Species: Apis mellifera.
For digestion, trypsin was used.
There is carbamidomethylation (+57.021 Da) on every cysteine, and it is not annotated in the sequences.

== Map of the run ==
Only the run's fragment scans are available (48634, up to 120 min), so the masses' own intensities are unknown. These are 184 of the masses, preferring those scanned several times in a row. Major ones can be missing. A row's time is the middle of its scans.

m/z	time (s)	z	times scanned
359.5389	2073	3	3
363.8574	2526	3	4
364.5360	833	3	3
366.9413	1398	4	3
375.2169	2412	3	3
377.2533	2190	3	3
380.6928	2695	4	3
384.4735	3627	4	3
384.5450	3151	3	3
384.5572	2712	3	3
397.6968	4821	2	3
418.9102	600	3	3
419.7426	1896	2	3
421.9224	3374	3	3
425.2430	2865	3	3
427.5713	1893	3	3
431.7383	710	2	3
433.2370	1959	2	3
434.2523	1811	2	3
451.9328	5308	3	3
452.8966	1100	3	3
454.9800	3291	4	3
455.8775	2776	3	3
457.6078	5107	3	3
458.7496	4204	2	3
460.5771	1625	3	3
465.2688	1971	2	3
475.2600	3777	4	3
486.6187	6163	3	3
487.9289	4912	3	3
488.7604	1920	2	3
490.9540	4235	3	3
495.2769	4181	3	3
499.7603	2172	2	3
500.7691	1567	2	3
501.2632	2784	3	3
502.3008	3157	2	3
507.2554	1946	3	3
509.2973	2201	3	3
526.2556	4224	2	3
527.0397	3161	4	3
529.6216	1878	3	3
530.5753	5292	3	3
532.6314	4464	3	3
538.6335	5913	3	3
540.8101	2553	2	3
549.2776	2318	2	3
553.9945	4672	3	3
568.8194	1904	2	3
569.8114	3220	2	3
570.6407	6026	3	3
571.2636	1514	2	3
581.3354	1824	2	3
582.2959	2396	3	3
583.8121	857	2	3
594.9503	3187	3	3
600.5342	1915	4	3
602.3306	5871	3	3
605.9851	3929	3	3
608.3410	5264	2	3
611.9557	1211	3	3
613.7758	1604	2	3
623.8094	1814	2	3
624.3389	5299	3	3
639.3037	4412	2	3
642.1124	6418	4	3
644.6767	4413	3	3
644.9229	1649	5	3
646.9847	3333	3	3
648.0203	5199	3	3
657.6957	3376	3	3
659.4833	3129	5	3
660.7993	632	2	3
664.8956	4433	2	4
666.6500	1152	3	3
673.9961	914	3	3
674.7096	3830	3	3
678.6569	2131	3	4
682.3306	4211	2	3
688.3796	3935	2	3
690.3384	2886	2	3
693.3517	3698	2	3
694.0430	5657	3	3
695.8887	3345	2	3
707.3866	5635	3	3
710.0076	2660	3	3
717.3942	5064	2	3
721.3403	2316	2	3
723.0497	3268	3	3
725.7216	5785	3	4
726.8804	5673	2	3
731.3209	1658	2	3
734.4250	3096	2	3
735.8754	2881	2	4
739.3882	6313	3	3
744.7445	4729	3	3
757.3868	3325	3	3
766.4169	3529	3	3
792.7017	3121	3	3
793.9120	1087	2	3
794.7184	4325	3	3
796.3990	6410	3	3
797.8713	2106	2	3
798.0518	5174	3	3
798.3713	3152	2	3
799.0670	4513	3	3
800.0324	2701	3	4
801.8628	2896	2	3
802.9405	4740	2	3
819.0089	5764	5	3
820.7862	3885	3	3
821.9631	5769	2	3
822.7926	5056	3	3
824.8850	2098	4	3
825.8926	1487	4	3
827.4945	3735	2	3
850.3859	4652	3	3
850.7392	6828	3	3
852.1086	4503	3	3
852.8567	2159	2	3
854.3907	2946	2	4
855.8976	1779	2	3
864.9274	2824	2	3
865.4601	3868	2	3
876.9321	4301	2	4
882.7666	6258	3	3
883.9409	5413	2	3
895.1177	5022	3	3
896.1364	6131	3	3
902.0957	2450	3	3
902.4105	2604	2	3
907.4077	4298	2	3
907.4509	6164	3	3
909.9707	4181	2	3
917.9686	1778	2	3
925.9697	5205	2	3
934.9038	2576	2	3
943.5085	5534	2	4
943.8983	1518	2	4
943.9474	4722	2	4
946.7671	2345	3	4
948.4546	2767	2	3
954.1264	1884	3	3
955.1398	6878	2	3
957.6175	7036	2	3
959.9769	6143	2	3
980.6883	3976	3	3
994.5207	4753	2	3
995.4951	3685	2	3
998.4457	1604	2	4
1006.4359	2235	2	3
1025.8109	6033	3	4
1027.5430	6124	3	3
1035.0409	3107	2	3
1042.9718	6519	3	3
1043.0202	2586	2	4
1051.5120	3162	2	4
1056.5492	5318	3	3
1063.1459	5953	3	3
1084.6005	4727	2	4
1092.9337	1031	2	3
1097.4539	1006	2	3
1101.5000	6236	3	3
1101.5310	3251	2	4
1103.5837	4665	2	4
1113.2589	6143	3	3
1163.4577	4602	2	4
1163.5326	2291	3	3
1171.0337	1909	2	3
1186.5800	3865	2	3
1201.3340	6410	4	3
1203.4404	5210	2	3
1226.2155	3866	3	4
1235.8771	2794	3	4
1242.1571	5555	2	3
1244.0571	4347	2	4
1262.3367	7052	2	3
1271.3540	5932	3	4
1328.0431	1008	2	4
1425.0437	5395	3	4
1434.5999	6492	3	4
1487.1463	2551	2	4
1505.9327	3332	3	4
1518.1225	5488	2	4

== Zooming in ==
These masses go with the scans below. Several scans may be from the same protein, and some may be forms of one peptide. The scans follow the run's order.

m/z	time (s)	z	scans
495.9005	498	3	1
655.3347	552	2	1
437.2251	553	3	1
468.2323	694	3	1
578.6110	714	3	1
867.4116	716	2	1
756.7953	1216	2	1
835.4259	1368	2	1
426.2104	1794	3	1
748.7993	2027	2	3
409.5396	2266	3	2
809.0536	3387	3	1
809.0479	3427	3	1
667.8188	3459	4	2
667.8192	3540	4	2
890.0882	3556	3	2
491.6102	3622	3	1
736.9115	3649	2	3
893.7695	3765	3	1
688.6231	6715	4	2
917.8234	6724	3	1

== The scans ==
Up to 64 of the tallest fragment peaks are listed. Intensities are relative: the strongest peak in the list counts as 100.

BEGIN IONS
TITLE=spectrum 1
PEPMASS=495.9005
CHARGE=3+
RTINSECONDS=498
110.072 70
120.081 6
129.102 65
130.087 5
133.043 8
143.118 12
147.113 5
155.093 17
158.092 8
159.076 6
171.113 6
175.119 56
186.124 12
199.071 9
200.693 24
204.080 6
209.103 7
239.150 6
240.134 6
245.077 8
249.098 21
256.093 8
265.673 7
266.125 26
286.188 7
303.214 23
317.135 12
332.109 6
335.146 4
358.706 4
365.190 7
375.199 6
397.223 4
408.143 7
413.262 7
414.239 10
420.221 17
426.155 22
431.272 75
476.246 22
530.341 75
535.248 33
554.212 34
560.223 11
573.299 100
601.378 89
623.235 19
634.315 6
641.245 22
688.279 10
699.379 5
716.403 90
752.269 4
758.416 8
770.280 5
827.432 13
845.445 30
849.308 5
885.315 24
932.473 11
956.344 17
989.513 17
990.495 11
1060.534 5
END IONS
Candidate: HQCAGSEDAVQKR
Match confidence: 99%
Close rivals: -
Ion assignments: {"175.119": "y1", "303.214": "y2", "431.272": "y3", "530.341": "y4", "265.673": "y4(2+)", "601.378": "y5", "716.403": "y6", "358.706": "y6(2+)", "845.445": "y7", "932.473": "y8", "1060.534": "y10", "266.125": "b2", "426.155": "b3", "249.098": "b4(2+)", "554.212": "b5", "641.245": "b6", "770.280": "b7", "885.315": "b8", "956.344": "b9", "158.092": "y1-NH3", "286.188": "y2-NH3", "413.262": "y3-H2O", "699.379": "y6-NH3", "827.432": "y7-H2O", "408.143": "b3-H2O", "623.235": "b6-H2O", "143.118": "internal AV-CO", "171.113": "internal AV", "245.077": "internal ED", "332.109": "internal SED", "110.072": "Imm-H", "133.043": "Imm-C(cam)"}
Further peaks fit a co-eluting peptide: LNHASTTGKPTAER/3 at m/z 494.93, with b3 365.190, y3 375.199, y4 476.246, y5 573.299, y7 758.416

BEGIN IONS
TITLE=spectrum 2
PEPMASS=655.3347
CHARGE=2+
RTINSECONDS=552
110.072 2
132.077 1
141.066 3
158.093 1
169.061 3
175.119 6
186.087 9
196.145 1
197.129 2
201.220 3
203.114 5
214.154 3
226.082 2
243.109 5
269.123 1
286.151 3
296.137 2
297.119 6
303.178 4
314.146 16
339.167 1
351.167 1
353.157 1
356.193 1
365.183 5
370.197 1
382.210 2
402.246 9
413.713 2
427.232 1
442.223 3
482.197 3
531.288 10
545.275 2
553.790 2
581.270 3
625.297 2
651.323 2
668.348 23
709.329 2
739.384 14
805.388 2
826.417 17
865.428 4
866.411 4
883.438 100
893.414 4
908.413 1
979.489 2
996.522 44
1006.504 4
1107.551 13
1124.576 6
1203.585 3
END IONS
Candidate: ANQLGSAHEVQR
Match confidence: 99%
Close rivals: -
Ion assignments: {"175.119": "y1", "303.178": "y2", "402.246": "y3", "531.288": "y4", "668.348": "y5", "739.384": "y6", "370.197": "y6(2+)", "826.417": "y7", "413.713": "y7(2+)", "883.438": "y8", "442.223": "y8(2+)", "996.522": "y9", "1124.576": "y10", "186.087": "b2", "314.146": "b3", "427.232": "b4", "651.323": "y5-NH3", "865.428": "y8-H2O", "866.411": "y8-NH3", "979.489": "y9-NH3", "1107.551": "y10-NH3", "553.790": "y10-H2O(2+)", "169.061": "b2-NH3", "296.137": "b3-H2O", "297.119": "b3-NH3", "625.297": "b7-NH3", "158.093": "a2", "286.151": "a3", "243.109": "internal NQ", "353.157": "internal GSAH", "356.193": "internal NQL", "110.072": "Imm-H"}

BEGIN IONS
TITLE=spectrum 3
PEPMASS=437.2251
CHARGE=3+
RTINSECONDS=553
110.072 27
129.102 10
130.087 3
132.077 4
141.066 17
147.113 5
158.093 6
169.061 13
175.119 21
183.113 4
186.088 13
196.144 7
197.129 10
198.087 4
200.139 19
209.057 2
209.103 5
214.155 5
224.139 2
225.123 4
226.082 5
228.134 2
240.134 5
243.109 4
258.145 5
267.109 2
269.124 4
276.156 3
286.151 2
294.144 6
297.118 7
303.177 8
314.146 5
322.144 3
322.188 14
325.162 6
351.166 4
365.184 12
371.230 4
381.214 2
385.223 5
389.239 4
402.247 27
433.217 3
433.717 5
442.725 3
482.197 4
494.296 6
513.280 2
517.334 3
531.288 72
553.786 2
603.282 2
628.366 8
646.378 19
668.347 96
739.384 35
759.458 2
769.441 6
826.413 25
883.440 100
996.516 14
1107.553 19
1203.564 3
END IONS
The same neutral mass as scan 2, at another charge and at about the same time. Recurring here: that scan's y2, y3, y4, y5, y6, y7, y8 and y9.
Candidate: ANQLGSAHEVQR
Match confidence: 99%
Close rivals: -
Ion assignments: {"175.119": "y1", "303.177": "y2", "402.247": "y3", "531.288": "y4", "668.347": "y5", "739.384": "y6", "826.413": "y7", "883.440": "y8", "996.516": "y9", "186.088": "b2", "314.146": "b3", "385.223": "y3-NH3", "513.280": "y4-H2O", "433.217": "y8-H2O(2+)", "1107.553": "y10-NH3", "553.786": "y10-H2O(2+)", "169.061": "b2-NH3", "297.118": "b3-NH3", "158.093": "a2", "286.151": "a3", "200.139": "internal VQ-CO", "209.103": "internal AH", "228.134": "internal VQ", "240.134": "internal LGS-H2O", "243.109": "internal NQ", "258.145": "internal LGS", "267.109": "internal HE", "110.072": "Imm-H"}

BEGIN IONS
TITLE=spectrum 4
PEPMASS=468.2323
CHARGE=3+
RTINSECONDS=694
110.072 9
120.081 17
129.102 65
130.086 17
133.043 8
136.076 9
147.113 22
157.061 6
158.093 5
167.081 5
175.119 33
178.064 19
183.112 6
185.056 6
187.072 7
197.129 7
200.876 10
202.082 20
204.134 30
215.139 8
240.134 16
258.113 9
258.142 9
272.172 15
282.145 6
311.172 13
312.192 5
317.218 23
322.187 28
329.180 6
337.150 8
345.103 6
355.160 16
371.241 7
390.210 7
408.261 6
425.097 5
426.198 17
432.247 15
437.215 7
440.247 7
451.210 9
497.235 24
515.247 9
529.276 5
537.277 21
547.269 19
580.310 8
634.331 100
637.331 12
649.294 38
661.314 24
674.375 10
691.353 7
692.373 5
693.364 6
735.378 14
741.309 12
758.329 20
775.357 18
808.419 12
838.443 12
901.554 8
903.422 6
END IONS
Candidate: EKDAALNNDDLGK
Match confidence: 99%
Close rivals: -
Ion assignments: {"147.113": "y1", "204.134": "y2", "317.218": "y3", "432.247": "y4", "547.269": "y5", "661.314": "y6", "775.357": "y7", "258.142": "b2", "515.247": "b5", "129.102": "y1-H2O", "130.086": "y1-NH3", "758.329": "y7-NH3", "240.134": "b2-H2O", "355.160": "b3-H2O", "426.198": "b4-H2O", "497.235": "b5-H2O", "345.103": "internal NDD"}

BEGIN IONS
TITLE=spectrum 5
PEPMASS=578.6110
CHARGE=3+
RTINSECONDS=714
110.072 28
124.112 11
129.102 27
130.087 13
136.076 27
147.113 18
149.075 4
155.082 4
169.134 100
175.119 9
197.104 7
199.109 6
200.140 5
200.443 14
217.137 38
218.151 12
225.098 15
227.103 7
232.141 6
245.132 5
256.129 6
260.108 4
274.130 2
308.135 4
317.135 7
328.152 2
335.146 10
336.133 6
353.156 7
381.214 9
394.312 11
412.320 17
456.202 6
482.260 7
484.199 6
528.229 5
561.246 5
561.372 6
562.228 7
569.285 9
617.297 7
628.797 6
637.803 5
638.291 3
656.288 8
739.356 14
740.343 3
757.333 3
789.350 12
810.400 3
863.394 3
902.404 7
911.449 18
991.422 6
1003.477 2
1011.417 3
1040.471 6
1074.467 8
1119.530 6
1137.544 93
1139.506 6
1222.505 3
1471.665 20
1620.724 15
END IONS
Candidate: LMQSHPETAEQTYAK
Match confidence: 99%
Close rivals: -
Ion assignments: {"147.113": "y1", "218.151": "y2", "381.214": "y3", "482.260": "y4", "739.356": "y6", "810.400": "y7", "911.449": "y8", "1137.544": "y10", "637.803": "y11(2+)", "1620.724": "y14", "245.132": "b2", "129.102": "y1-H2O", "130.087": "y1-NH3", "200.140": "y2-H2O", "1119.530": "y10-H2O", "628.797": "y11-H2O(2+)", "217.137": "a2", "197.104": "internal SH-CO", "199.109": "internal PE-CO", "225.098": "internal SH", "227.103": "internal PE", "260.108": "internal MQ", "328.152": "internal PET", "335.146": "internal QSH-H2O", "353.156": "internal QSH", "484.199": "internal MQSH", "528.229": "internal PETAE", "656.288": "internal PETAEQ", "110.072": "Imm-H", "136.076": "Imm-Y"}

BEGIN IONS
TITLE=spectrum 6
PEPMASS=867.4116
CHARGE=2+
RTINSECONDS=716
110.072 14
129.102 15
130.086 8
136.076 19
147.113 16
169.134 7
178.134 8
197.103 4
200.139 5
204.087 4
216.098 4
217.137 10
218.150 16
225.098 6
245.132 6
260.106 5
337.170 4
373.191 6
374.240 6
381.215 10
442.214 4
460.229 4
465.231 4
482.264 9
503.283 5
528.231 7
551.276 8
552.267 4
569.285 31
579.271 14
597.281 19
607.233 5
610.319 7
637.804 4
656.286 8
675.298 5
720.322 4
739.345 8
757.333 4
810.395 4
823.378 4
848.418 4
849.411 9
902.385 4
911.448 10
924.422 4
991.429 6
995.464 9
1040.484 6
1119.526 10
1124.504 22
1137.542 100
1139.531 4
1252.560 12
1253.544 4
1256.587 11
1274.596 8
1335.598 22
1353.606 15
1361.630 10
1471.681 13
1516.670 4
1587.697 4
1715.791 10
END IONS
The same neutral mass as scan 5, at another charge and at about the same time. Recurring here: scan 5's y1, y2, y3, y4, y7, y8, y10 and y11(2+).
Candidate: LMQSHPETAEQTYAK
Match confidence: 99%
Close rivals: -
Ion assignments: {"147.113": "y1", "218.150": "y2", "381.215": "y3", "482.264": "y4", "610.319": "y5", "810.395": "y7", "911.448": "y8", "1040.484": "y9", "1137.542": "y10", "1274.596": "y11", "637.804": "y11(2+)", "1361.630": "y12", "245.132": "b2", "373.191": "b3", "460.229": "b4", "597.281": "b5", "823.378": "b7", "924.422": "b8", "995.464": "b9", "1124.504": "b10", "1252.560": "b11", "1353.606": "b12", "1516.670": "b13", "1587.697": "b14", "129.102": "y1-H2O", "130.086": "y1-NH3", "200.139": "y2-H2O", "465.231": "y4-NH3", "1119.526": "y10-H2O", "1256.587": "y11-H2O", "1471.681": "y13-H2O", "442.214": "b4-H2O", "579.271": "b5-H2O", "1335.598": "b12-H2O", "217.137": "a2", "569.285": "a5", "197.103": "internal SH-CO", "216.098": "internal QS", "225.098": "internal SH", "260.106": "internal MQ", "528.231": "internal PETAE", "656.286": "internal PETAEQ", "110.072": "Imm-H", "136.076": "Imm-Y"}

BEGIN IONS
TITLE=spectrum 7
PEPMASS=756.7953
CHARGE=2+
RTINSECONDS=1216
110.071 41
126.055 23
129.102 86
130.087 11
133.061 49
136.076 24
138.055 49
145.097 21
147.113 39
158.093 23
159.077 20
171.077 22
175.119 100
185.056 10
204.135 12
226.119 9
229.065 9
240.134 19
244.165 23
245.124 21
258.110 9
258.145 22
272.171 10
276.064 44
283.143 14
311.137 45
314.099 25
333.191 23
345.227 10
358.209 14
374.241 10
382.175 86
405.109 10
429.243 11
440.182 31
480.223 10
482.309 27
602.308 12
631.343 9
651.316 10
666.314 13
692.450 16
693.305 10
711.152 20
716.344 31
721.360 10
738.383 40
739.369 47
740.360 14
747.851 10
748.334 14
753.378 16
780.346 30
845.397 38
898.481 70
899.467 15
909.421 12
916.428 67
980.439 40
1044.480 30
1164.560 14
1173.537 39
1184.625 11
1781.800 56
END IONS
Candidate: DCEQAENWM[+15.9949]SAR
Match confidence: 99%
Close rivals: -
Ion assignments: {"175.119": "y1", "333.191": "y3", "480.223": "y4", "666.314": "y5", "780.346": "y6", "980.439": "y8", "276.064": "b2", "405.109": "b3", "158.093": "y1-NH3", "602.308": "y5-CH4SO", "716.344": "y6-CH4SO", "845.397": "y7-CH4SO", "916.428": "y8-CH4SO", "1173.537": "y10-CH4SO"}

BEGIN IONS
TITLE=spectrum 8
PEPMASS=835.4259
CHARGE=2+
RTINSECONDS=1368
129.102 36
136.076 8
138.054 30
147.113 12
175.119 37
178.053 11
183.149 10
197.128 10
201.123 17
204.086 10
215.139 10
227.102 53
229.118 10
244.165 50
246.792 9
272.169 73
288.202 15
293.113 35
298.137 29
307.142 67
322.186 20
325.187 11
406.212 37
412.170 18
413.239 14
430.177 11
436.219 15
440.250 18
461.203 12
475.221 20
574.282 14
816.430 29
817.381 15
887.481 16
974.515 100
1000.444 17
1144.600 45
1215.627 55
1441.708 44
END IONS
Candidate: VEPEAGLSASQQNLAR
Match confidence: 90%
Close rivals: -
Ion assignments: {"175.119": "y1", "816.430": "y7", "887.481": "y8", "974.515": "y9", "1144.600": "y11", "1215.627": "y12", "229.118": "b2", "201.123": "a2", "298.137": "internal PEA"}

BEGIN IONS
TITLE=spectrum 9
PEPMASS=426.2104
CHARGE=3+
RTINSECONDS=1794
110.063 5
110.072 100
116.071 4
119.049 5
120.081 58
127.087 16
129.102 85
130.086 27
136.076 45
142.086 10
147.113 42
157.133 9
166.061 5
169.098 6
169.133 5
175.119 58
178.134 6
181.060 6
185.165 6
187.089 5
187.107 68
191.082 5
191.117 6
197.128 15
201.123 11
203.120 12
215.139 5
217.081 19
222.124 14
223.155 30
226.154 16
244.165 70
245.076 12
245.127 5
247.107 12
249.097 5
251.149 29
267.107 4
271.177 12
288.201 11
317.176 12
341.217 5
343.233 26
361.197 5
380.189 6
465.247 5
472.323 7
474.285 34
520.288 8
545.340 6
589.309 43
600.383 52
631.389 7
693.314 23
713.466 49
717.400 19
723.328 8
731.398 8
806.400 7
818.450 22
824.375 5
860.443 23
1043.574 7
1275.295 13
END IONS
Candidate: DVDETKDWIR
Match confidence: 99%
Close rivals: -
Ion assignments: {"175.119": "y1", "288.201": "y2", "474.285": "y3", "589.309": "y4", "717.400": "y5", "818.450": "y6", "271.177": "y2-NH3", "465.247": "y7-H2O(2+)", "187.107": "a2"}

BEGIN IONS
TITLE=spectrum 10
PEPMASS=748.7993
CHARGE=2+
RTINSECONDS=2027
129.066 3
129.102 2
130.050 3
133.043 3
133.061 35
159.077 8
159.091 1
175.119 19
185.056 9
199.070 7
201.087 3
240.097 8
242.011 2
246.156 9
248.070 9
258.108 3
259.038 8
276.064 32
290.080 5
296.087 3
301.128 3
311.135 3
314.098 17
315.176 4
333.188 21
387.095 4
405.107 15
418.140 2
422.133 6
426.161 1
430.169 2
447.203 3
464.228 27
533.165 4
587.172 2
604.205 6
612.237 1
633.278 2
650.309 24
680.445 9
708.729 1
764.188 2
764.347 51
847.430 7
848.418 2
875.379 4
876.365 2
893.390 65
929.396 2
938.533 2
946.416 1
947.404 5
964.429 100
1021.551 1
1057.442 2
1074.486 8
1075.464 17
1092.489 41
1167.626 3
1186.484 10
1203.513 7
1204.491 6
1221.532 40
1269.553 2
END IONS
Compared with scan 7, the neutral mass is about 15.99 Da lighter. Recurring here: scan 7's b2, b3, y1 and y3. Moved by the same mass: scan 7's y4 to 464.228, y5 to 650.309, y6 to 764.347, y8 to 964.429.
Candidate: DCEQAENWMSAR
Match confidence: 99%
Close rivals: -
Ion assignments: {"175.119": "y1", "246.156": "y2", "333.188": "y3", "464.228": "y4", "650.309": "y5", "764.347": "y6", "893.390": "y7", "447.203": "y7(2+)", "964.429": "y8", "1092.489": "y9", "1221.532": "y10", "276.064": "b2", "405.107": "b3", "533.165": "b4", "604.205": "b5", "315.176": "y3-H2O", "633.278": "y5-NH3", "875.379": "y7-H2O", "876.365": "y7-NH3", "946.416": "y8-H2O", "947.404": "y8-NH3", "1074.486": "y9-H2O", "1075.464": "y9-NH3", "1203.513": "y10-H2O", "387.095": "b3-H2O", "587.172": "b5-NH3", "248.070": "a2", "159.077": "internal SA", "201.087": "internal AE", "240.097": "internal EQ-H2O", "258.108": "internal EQ", "290.080": "internal CE", "301.128": "internal NW", "418.140": "internal CEQ", "430.169": "internal ENW", "133.043": "Imm-C(cam)", "159.091": "Imm-W"}

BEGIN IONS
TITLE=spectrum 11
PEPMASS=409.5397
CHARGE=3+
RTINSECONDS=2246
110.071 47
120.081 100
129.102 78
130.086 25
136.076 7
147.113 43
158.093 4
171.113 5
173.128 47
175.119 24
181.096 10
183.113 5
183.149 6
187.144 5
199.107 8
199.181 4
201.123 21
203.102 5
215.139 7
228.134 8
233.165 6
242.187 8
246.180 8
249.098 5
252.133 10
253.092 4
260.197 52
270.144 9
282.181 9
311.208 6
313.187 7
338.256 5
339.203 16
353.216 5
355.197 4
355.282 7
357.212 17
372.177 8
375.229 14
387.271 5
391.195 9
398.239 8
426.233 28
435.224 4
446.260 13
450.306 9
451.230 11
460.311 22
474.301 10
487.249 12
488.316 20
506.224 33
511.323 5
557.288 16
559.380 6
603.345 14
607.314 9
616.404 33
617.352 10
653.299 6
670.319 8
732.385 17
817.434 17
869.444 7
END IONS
Candidate: KFDDFQADLK
Match confidence: 99%
Close rivals: -
Ion assignments: {"147.113": "y1", "260.197": "y2", "446.260": "y4", "391.195": "b3", "506.224": "b4", "653.299": "b5", "129.102": "y1-H2O", "130.086": "y1-NH3", "357.212": "y3-H2O", "557.288": "y5-NH3", "120.081": "Imm-F"}
Further peaks fit a co-eluting peptide: IKPTAVGVSLIK/3 at m/z 409.27, with b2 242.187, y4 460.311, b5 511.323, y5 559.380, y6 616.404

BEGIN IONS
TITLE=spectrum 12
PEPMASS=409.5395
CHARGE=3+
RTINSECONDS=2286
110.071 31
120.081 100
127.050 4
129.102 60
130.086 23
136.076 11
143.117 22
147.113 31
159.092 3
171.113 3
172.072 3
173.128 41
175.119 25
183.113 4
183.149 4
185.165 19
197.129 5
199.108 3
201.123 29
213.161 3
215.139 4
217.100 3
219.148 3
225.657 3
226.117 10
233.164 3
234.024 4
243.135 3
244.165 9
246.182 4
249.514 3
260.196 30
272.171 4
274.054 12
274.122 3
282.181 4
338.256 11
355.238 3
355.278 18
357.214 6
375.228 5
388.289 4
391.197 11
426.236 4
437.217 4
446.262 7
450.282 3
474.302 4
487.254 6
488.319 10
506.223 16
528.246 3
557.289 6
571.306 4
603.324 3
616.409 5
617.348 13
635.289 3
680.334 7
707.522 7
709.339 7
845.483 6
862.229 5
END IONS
The same precursor as scan 11. Shared peaks include scan 11's b3, b4, y1, y2 and y4.
Candidate: KFDDFQADLK
Match confidence: 99%
Close rivals: -
Ion assignments: {"147.113": "y1", "260.196": "y2", "375.228": "y3", "446.262": "y4", "391.197": "b3", "506.223": "b4", "129.102": "y1-H2O", "130.086": "y1-NH3", "357.214": "y3-H2O", "557.289": "y5-NH3", "635.289": "b5-H2O", "120.081": "Imm-F"}

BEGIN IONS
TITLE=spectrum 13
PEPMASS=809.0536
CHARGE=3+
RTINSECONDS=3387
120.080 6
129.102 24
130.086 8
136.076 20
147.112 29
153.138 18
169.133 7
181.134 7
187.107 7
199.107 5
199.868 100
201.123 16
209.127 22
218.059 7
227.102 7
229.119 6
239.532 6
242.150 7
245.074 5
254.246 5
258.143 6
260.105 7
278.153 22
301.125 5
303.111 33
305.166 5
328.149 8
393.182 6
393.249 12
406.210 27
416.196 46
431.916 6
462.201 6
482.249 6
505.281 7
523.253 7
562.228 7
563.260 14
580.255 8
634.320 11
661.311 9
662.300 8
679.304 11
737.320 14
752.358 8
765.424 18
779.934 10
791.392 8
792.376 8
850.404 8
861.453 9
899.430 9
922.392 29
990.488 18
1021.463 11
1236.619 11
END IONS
Candidate: ENHAQVQDVGEDLEQVEVMQK
Match confidence: 90%
Close rivals: -
Ion assignments: {"147.112": "y1", "406.210": "y3", "505.281": "y4", "634.320": "y5", "861.453": "y7", "990.488": "y8", "752.358": "y13(2+)", "580.255": "b5", "679.304": "b6", "922.392": "b8", "1021.463": "b9", "129.102": "y1-H2O", "130.086": "y1-NH3", "258.143": "y2-NH3", "562.228": "b5-H2O", "661.311": "b6-H2O", "662.300": "b6-NH3"}

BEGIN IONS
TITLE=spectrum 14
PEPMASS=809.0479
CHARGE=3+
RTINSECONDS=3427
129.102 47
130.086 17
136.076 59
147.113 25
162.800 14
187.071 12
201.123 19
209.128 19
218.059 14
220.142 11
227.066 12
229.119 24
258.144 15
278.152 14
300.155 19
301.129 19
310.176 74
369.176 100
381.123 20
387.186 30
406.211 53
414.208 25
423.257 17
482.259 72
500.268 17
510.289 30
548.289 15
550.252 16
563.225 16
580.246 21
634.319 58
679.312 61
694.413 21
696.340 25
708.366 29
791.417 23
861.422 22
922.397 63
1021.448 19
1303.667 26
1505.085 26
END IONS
The same precursor as scan 13. Recurring here: that scan's b5, b6, b8, y1, y3 and y5.
Candidate: ENHAQVQDVGEDLEQVEVMQK
Match confidence: 90%
Close rivals: -
Ion assignments: {"147.113": "y1", "406.211": "y3", "634.319": "y5", "580.246": "b5", "679.312": "b6", "922.397": "b8", "129.102": "y1-H2O", "130.086": "y1-NH3", "258.144": "y2-NH3", "227.066": "b2-NH3", "563.225": "b5-NH3"}

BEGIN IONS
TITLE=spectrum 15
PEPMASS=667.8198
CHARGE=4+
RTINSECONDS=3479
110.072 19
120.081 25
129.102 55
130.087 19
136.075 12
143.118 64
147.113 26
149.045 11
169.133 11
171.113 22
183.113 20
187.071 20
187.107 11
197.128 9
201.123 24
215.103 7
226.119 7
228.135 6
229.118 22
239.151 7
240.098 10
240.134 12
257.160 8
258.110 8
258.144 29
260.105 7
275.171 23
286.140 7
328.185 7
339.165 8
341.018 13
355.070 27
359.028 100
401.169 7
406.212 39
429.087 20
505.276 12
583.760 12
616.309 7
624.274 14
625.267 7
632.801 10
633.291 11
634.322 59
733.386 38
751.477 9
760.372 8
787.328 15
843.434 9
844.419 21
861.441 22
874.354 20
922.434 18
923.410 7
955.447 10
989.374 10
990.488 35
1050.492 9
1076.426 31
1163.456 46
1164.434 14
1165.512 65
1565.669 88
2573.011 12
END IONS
Against scan 13, the neutral mass is about 243.11 Da heavier. The peaks in common include that scan's y1, y3, y4, y5, y7 and y8. Moved by the same mass: that scan's b6 to 922.434 (b8 here), b8 to 1165.512 (b10 here).
Candidate: DKENHAQVQDVGEDLEQVEVMQK
Match confidence: 99%
Close rivals: -
Ion assignments: {"147.113": "y1", "275.171": "y2", "406.212": "y3", "505.276": "y4", "634.322": "y5", "733.386": "y6", "861.441": "y7", "990.488": "y8", "624.274": "b5", "922.434": "b8", "1050.492": "b9", "1165.512": "b10", "632.801": "b11(2+)", "1565.669": "b14", "129.102": "y1-H2O", "130.087": "y1-NH3", "257.160": "y2-H2O", "258.144": "y2-NH3", "616.309": "y5-H2O", "843.434": "y7-H2O", "844.419": "y7-NH3", "226.119": "b2-H2O", "187.071": "internal GE", "187.107": "internal DV-CO", "201.123": "internal DL-CO", "215.103": "internal DV", "228.135": "internal QV", "229.118": "internal DL", "260.105": "internal MQ", "286.140": "internal VGE", "328.185": "internal VEV", "110.072": "Imm-H"}

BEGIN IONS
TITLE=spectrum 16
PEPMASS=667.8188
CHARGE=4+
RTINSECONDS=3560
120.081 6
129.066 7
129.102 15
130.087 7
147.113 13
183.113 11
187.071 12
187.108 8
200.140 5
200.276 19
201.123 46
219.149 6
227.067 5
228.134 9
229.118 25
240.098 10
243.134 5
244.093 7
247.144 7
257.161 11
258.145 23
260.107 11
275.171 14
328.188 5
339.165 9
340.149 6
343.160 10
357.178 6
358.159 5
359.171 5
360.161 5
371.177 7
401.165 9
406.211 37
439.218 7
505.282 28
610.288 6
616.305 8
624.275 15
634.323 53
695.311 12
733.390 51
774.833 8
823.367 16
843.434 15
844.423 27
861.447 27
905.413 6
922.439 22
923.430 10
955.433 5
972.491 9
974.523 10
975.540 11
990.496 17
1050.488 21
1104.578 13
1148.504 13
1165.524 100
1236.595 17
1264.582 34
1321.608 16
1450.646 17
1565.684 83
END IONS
Same precursor as scan 15. Recurring here: that scan's y1, y2, y3, y4, y5, y6, y7 and y8.
Candidate: DKENHAQVQDVGEDLEQVEVMQK
Match confidence: 99%
Close rivals: -
Ion assignments: {"147.113": "y1", "275.171": "y2", "406.211": "y3", "505.282": "y4", "634.323": "y5", "733.390": "y6", "861.447": "y7", "990.496": "y8", "624.275": "b5", "695.311": "b6", "823.367": "b7", "922.439": "b8", "1050.488": "b9", "1165.524": "b10", "1264.582": "b11", "1321.608": "b12", "1450.646": "b13", "1565.684": "b14", "129.102": "y1-H2O", "130.087": "y1-NH3", "257.161": "y2-H2O", "258.145": "y2-NH3", "616.305": "y5-H2O", "843.434": "y7-H2O", "844.423": "y7-NH3", "972.491": "y8-H2O", "905.413": "b8-NH3", "1148.504": "b10-NH3", "774.833": "b14-NH3(2+)", "1236.595": "a11", "187.071": "internal GE", "200.140": "internal QV-CO", "201.123": "internal DL-CO", "228.134": "internal QV", "229.118": "internal DL", "243.134": "internal LE", "244.093": "internal EN", "260.107": "internal MQ", "328.188": "internal VEV", "339.165": "internal EQV-H2O", "340.149": "internal EDL-H2O", "343.160": "internal VQD", "357.178": "internal EQV", "358.159": "internal EDL", "360.161": "internal EVM", "401.165": "internal DVGE"}

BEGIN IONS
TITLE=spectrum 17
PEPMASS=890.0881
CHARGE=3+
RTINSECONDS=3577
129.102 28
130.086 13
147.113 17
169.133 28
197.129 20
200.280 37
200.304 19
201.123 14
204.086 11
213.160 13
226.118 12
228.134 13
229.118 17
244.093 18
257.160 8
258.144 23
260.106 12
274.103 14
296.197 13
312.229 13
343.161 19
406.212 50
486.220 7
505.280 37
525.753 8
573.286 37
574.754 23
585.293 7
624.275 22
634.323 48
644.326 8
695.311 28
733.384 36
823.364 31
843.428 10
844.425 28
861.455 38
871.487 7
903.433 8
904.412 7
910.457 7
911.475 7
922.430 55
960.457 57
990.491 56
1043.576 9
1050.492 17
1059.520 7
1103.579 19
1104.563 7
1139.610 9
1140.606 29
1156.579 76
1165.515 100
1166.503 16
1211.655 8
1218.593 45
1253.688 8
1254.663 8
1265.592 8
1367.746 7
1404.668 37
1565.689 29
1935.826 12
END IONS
The same neutral mass as scan 16, in a different charge state and at about the same time. Shared peaks include that scan's b14, y1, y3, y4, y5, y6, y7 and y8.
Candidate: DKENHAQVQDVGEDLEQVEVMQK
Match confidence: 99%
Close rivals: -
Ion assignments: {"147.113": "y1", "406.212": "y3", "505.280": "y4", "634.323": "y5", "733.384": "y6", "861.455": "y7", "990.491": "y8", "1103.579": "y9", "1218.593": "y10", "1404.668": "y12", "624.275": "b5", "695.311": "b6", "823.364": "b7", "922.430": "b8", "1050.492": "b9", "525.753": "b9(2+)", "1165.515": "b10", "1565.689": "b14", "904.412": "b16(2+)", "129.102": "y1-H2O", "130.086": "y1-NH3", "257.160": "y2-H2O", "258.144": "y2-NH3", "843.428": "y7-H2O", "844.425": "y7-NH3", "226.118": "b2-H2O", "574.754": "b10-NH3(2+)", "201.123": "internal DL-CO", "228.134": "internal QV", "229.118": "internal DL", "244.093": "internal EN", "260.106": "internal MQ", "343.161": "internal VQD", "486.220": "internal DLEQ"}

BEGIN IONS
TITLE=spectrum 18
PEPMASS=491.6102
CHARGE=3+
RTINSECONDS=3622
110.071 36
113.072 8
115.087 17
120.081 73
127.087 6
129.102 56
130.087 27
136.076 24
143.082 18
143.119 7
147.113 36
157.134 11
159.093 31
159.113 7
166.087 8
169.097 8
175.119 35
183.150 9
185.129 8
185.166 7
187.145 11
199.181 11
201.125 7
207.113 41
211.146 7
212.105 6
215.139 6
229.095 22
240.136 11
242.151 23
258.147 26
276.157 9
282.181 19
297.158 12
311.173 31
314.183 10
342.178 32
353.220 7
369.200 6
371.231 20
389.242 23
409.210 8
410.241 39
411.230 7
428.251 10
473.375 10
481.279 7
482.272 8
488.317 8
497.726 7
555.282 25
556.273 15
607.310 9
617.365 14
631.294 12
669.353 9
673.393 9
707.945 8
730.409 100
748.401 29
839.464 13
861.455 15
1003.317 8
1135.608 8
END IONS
Candidate: IQSVLAMGGNLIEK
Match confidence: 99%
Close rivals: -
Ion assignments: {"147.113": "y1", "276.157": "y2", "389.242": "y3", "673.393": "y6", "730.409": "y7", "861.455": "y8", "242.151": "b2", "428.251": "b4", "129.102": "y1-H2O", "130.087": "y1-NH3", "258.147": "y2-H2O", "371.231": "y3-H2O", "311.173": "b3-H2O", "410.241": "b4-H2O", "411.230": "b4-NH3", "229.095": "internal GGN", "342.178": "internal GGNL"}

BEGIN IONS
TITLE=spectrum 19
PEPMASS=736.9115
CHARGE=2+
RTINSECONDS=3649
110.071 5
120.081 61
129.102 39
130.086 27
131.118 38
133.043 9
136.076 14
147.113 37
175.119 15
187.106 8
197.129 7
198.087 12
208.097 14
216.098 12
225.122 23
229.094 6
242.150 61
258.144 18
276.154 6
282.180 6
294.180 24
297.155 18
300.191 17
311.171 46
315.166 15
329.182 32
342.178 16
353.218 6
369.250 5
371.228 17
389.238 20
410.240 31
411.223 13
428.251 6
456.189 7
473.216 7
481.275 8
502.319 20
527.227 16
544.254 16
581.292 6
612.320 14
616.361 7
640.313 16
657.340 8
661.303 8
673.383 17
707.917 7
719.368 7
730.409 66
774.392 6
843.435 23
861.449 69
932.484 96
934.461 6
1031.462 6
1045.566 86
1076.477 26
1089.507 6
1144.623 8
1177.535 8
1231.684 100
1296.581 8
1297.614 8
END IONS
Same neutral mass as scan 18, in a different charge state and at about the same time. Shared peaks include that scan's b2, b4, y1, y2, y3, y6, y7 and y8.
Candidate: IQSVLAMGGNLIEK
Match confidence: 99%
Close rivals: -
Ion assignments: {"147.113": "y1", "276.154": "y2", "389.238": "y3", "502.319": "y4", "616.361": "y5", "673.383": "y6", "730.409": "y7", "861.449": "y8", "932.484": "y9", "1045.566": "y10", "1144.623": "y11", "1231.684": "y12", "242.150": "b2", "329.182": "b3", "428.251": "b4", "129.102": "y1-H2O", "130.086": "y1-NH3", "258.144": "y2-H2O", "371.228": "y3-H2O", "843.435": "y8-H2O", "225.122": "b2-NH3", "311.171": "b3-H2O", "410.240": "b4-H2O", "411.223": "b4-NH3", "187.106": "internal SV", "198.087": "internal QS-H2O", "216.098": "internal QS", "229.094": "internal GGN", "282.180": "internal SVL-H2O", "297.155": "internal QSV-H2O", "300.191": "internal SVL", "315.166": "internal QSV", "342.178": "internal GGNL"}

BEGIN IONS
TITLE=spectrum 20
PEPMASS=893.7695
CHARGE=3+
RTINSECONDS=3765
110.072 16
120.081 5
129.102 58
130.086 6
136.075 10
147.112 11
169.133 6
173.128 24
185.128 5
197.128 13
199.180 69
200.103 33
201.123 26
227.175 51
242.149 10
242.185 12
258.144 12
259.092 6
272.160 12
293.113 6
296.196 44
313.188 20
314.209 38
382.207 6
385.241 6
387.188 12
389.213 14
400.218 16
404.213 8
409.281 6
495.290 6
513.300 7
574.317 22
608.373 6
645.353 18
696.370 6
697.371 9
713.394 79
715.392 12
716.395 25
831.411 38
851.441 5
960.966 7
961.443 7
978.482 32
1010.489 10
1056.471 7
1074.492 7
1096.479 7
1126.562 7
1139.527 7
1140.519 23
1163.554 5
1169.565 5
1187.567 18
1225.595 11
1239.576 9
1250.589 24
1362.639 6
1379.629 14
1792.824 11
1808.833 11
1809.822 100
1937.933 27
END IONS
Candidate: IKDMNAQADSLIESGQFDAAGIQEK
Match confidence: 99%
Close rivals: -
Ion assignments: {"147.112": "y1", "404.213": "y3", "574.317": "y5", "645.353": "y6", "716.395": "y7", "831.411": "y8", "978.482": "y9", "1163.554": "y11", "1250.589": "y12", "1379.629": "y13", "242.185": "b2", "1074.492": "b10", "1187.567": "b11", "129.102": "y1-H2O", "130.086": "y1-NH3", "258.144": "y2-H2O", "387.188": "y3-NH3", "1056.471": "b10-H2O", "1169.565": "b11-H2O", "200.103": "internal AAG", "242.149": "internal AGI", "313.188": "internal AAGI", "120.081": "Imm-F"}

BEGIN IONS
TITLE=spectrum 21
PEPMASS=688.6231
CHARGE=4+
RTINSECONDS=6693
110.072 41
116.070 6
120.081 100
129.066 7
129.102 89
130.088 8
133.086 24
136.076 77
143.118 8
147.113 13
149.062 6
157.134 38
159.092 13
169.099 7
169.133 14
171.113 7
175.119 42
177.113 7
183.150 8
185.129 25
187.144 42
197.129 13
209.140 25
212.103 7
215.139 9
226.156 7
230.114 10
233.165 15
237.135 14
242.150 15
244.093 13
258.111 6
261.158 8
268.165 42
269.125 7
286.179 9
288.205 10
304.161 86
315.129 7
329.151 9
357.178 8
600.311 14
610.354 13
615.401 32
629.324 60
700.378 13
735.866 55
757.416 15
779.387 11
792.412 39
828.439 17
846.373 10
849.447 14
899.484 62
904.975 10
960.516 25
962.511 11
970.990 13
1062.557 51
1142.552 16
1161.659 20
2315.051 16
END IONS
Candidate: IATLQTLADQLIAAEHYAAKPIDER
Match confidence: 99%
Close rivals: -
Ion assignments: {"175.119": "y1", "304.161": "y2", "629.324": "y5", "757.416": "y6", "899.484": "y8", "1062.557": "y9", "600.311": "y10(2+)", "735.866": "y13(2+)", "792.412": "y14(2+)", "185.129": "b2", "286.179": "b3", "962.511": "b18(2+)", "268.165": "b3-H2O", "610.354": "b6-H2O", "157.134": "a2", "187.144": "internal TL-CO", "197.129": "internal TL-H2O", "212.103": "internal QT-H2O", "215.139": "internal TL", "226.156": "internal KP", "230.114": "internal QT", "242.150": "internal LQ", "244.093": "internal DQ", "315.129": "internal ADQ", "357.178": "internal DQL", "110.072": "Imm-H", "136.076": "Imm-Y"}

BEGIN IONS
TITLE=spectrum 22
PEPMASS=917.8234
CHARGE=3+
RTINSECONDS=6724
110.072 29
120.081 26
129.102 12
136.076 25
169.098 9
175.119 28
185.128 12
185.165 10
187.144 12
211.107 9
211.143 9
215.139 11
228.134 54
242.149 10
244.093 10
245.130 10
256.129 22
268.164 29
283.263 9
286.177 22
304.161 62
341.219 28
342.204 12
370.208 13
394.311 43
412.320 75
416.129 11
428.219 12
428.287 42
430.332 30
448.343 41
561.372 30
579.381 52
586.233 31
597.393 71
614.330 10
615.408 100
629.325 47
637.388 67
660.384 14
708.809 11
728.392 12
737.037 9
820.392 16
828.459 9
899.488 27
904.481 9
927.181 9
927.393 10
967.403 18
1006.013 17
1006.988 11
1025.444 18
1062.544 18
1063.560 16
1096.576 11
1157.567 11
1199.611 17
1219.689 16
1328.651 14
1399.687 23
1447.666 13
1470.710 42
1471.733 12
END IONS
Same neutral mass as scan 21, at another charge. Shared peaks include that scan's b2, b3, y1, y2, y5, y8 and y9.
Candidate: IATLQTLADQLIAAEHYAAKPIDER
Match confidence: 99%
Close rivals: -
Ion assignments: {"175.119": "y1", "304.161": "y2", "629.325": "y5", "828.459": "y7", "899.488": "y8", "1062.544": "y9", "1199.611": "y10", "1328.651": "y11", "1399.687": "y12", "1470.710": "y13", "1006.013": "y18(2+)", "185.128": "b2", "286.177": "b3", "370.208": "y6-H2O(2+)", "904.481": "y16-NH3(2+)", "268.164": "b3-H2O", "110.072": "Imm-H", "136.076": "Imm-Y"}

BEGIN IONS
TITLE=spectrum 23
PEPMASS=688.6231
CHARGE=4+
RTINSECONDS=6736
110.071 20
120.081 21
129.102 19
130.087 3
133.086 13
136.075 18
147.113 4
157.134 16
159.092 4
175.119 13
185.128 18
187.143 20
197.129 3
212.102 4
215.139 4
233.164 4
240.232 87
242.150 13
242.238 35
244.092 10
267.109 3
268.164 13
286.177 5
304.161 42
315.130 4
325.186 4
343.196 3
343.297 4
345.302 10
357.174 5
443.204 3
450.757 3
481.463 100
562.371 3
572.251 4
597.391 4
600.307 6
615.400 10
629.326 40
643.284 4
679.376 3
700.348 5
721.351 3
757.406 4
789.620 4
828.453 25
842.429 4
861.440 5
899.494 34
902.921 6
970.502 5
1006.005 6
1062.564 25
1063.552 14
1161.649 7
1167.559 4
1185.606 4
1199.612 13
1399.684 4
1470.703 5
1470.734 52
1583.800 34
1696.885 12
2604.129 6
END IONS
Same precursor as scan 21. Shared peaks include that scan's b3, y1, y2, y5, y6, y8, y9 and y10(2+).
Candidate: IATLQTLADQLIAAEHYAAKPIDER
Match confidence: 99%
Close rivals: -
Ion assignments: {"175.119": "y1", "304.161": "y2", "629.326": "y5", "757.406": "y6", "828.453": "y7", "899.494": "y8", "1062.564": "y9", "1199.612": "y10", "600.307": "y10(2+)", "1399.684": "y12", "700.348": "y12(2+)", "1470.734": "y13", "1583.800": "y14", "1696.885": "y15", "970.502": "y17(2+)", "1006.005": "y18(2+)", "185.128": "b2", "286.177": "b3", "268.164": "b3-H2O", "157.134": "a2", "187.143": "internal TL-CO", "197.129": "internal TL-H2O", "215.139": "internal TL", "242.150": "internal LQ", "244.092": "internal DQ", "267.109": "internal EH", "315.130": "internal ADQ", "325.186": "internal TLQ-H2O", "343.196": "internal TLQ", "357.174": "internal DQL", "443.204": "internal HYAA", "110.071": "Imm-H", "136.075": "Imm-Y"}

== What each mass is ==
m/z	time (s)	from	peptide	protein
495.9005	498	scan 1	HQCAGSEDAVQKR	Spectrin alpha chain isoform X1 (A0A7M7IGA1)
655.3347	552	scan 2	ANQLGSAHEVQR	Spectrin alpha chain isoform X1 (A0A7M7IGA1)
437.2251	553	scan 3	ANQLGSAHEVQR	Spectrin alpha chain isoform X1 (A0A7M7IGA1)
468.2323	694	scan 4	EKDAALNNDDLGK	Spectrin alpha chain isoform X1 (A0A7M7IGA1)
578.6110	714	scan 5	LMQSHPETAEQTYAK	Spectrin alpha chain isoform X1 (A0A7M7IGA1)
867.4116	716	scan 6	LMQSHPETAEQTYAK	Spectrin alpha chain isoform X1 (A0A7M7IGA1)
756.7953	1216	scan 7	DCEQAENWM[+15.9949]SAR	Spectrin alpha chain isoform X1 (A0A7M7IGA1)
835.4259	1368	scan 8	VEPEAGLSASQQNLAR	Spectrin alpha chain isoform X1 (A0A7M7IGA1)
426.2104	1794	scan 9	DVDETKDWIR	Spectrin alpha chain isoform X1 (A0A7M7IGA1)
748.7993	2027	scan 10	DCEQAENWMSAR	Spectrin alpha chain isoform X1 (A0A7M7IGA1)
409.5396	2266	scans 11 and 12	KFDDFQADLK	Spectrin alpha chain isoform X1 (A0A7M7IGA1)
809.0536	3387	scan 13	ENHAQVQDVGEDLEQVEVMQK	Spectrin alpha chain isoform X1 (A0A7M7IGA1)
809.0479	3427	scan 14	ENHAQVQDVGEDLEQVEVMQK	Spectrin alpha chain isoform X1 (A0A7M7IGA1)
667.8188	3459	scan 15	DKENHAQVQDVGEDLEQVEVMQK	Spectrin alpha chain isoform X1 (A0A7M7IGA1)
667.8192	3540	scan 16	DKENHAQVQDVGEDLEQVEVMQK	Spectrin alpha chain isoform X1 (A0A7M7IGA1)
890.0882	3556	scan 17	DKENHAQVQDVGEDLEQVEVMQK	Spectrin alpha chain isoform X1 (A0A7M7IGA1)
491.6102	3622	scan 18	IQSVLAMGGNLIEK	Spectrin alpha chain isoform X1 (A0A7M7IGA1)
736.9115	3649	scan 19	IQSVLAMGGNLIEK	Spectrin alpha chain isoform X1 (A0A7M7IGA1)
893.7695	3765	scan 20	IKDMNAQADSLIESGQFDAAGIQEK	Spectrin alpha chain isoform X1 (A0A7M7IGA1)
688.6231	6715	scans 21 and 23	IATLQTLADQLIAAEHYAAKPIDER	Spectrin alpha chain isoform X1 (A0A7M7IGA1)
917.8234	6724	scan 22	IATLQTLADQLIAAEHYAAKPIDER	Spectrin alpha chain isoform X1 (A0A7M7IGA1)

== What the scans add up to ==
- Scans 1, 2, 3, 4, 5, 6, 7, 8, 9, 10, 11, 12, 13, 14, 15, 16, 17, 18, 19, 20, 21, 22 and 23: 13 peptides of Spectrin alpha chain isoform X1 (551291, A0A7M7IGA1). These scans cover residues 1028-1043, 1095-1127, 1177-1188, 1192-1214, 1250-1264, 1419-1430, 1467-1491, 1572-1598 and 1680-1704 of its 2433 residues.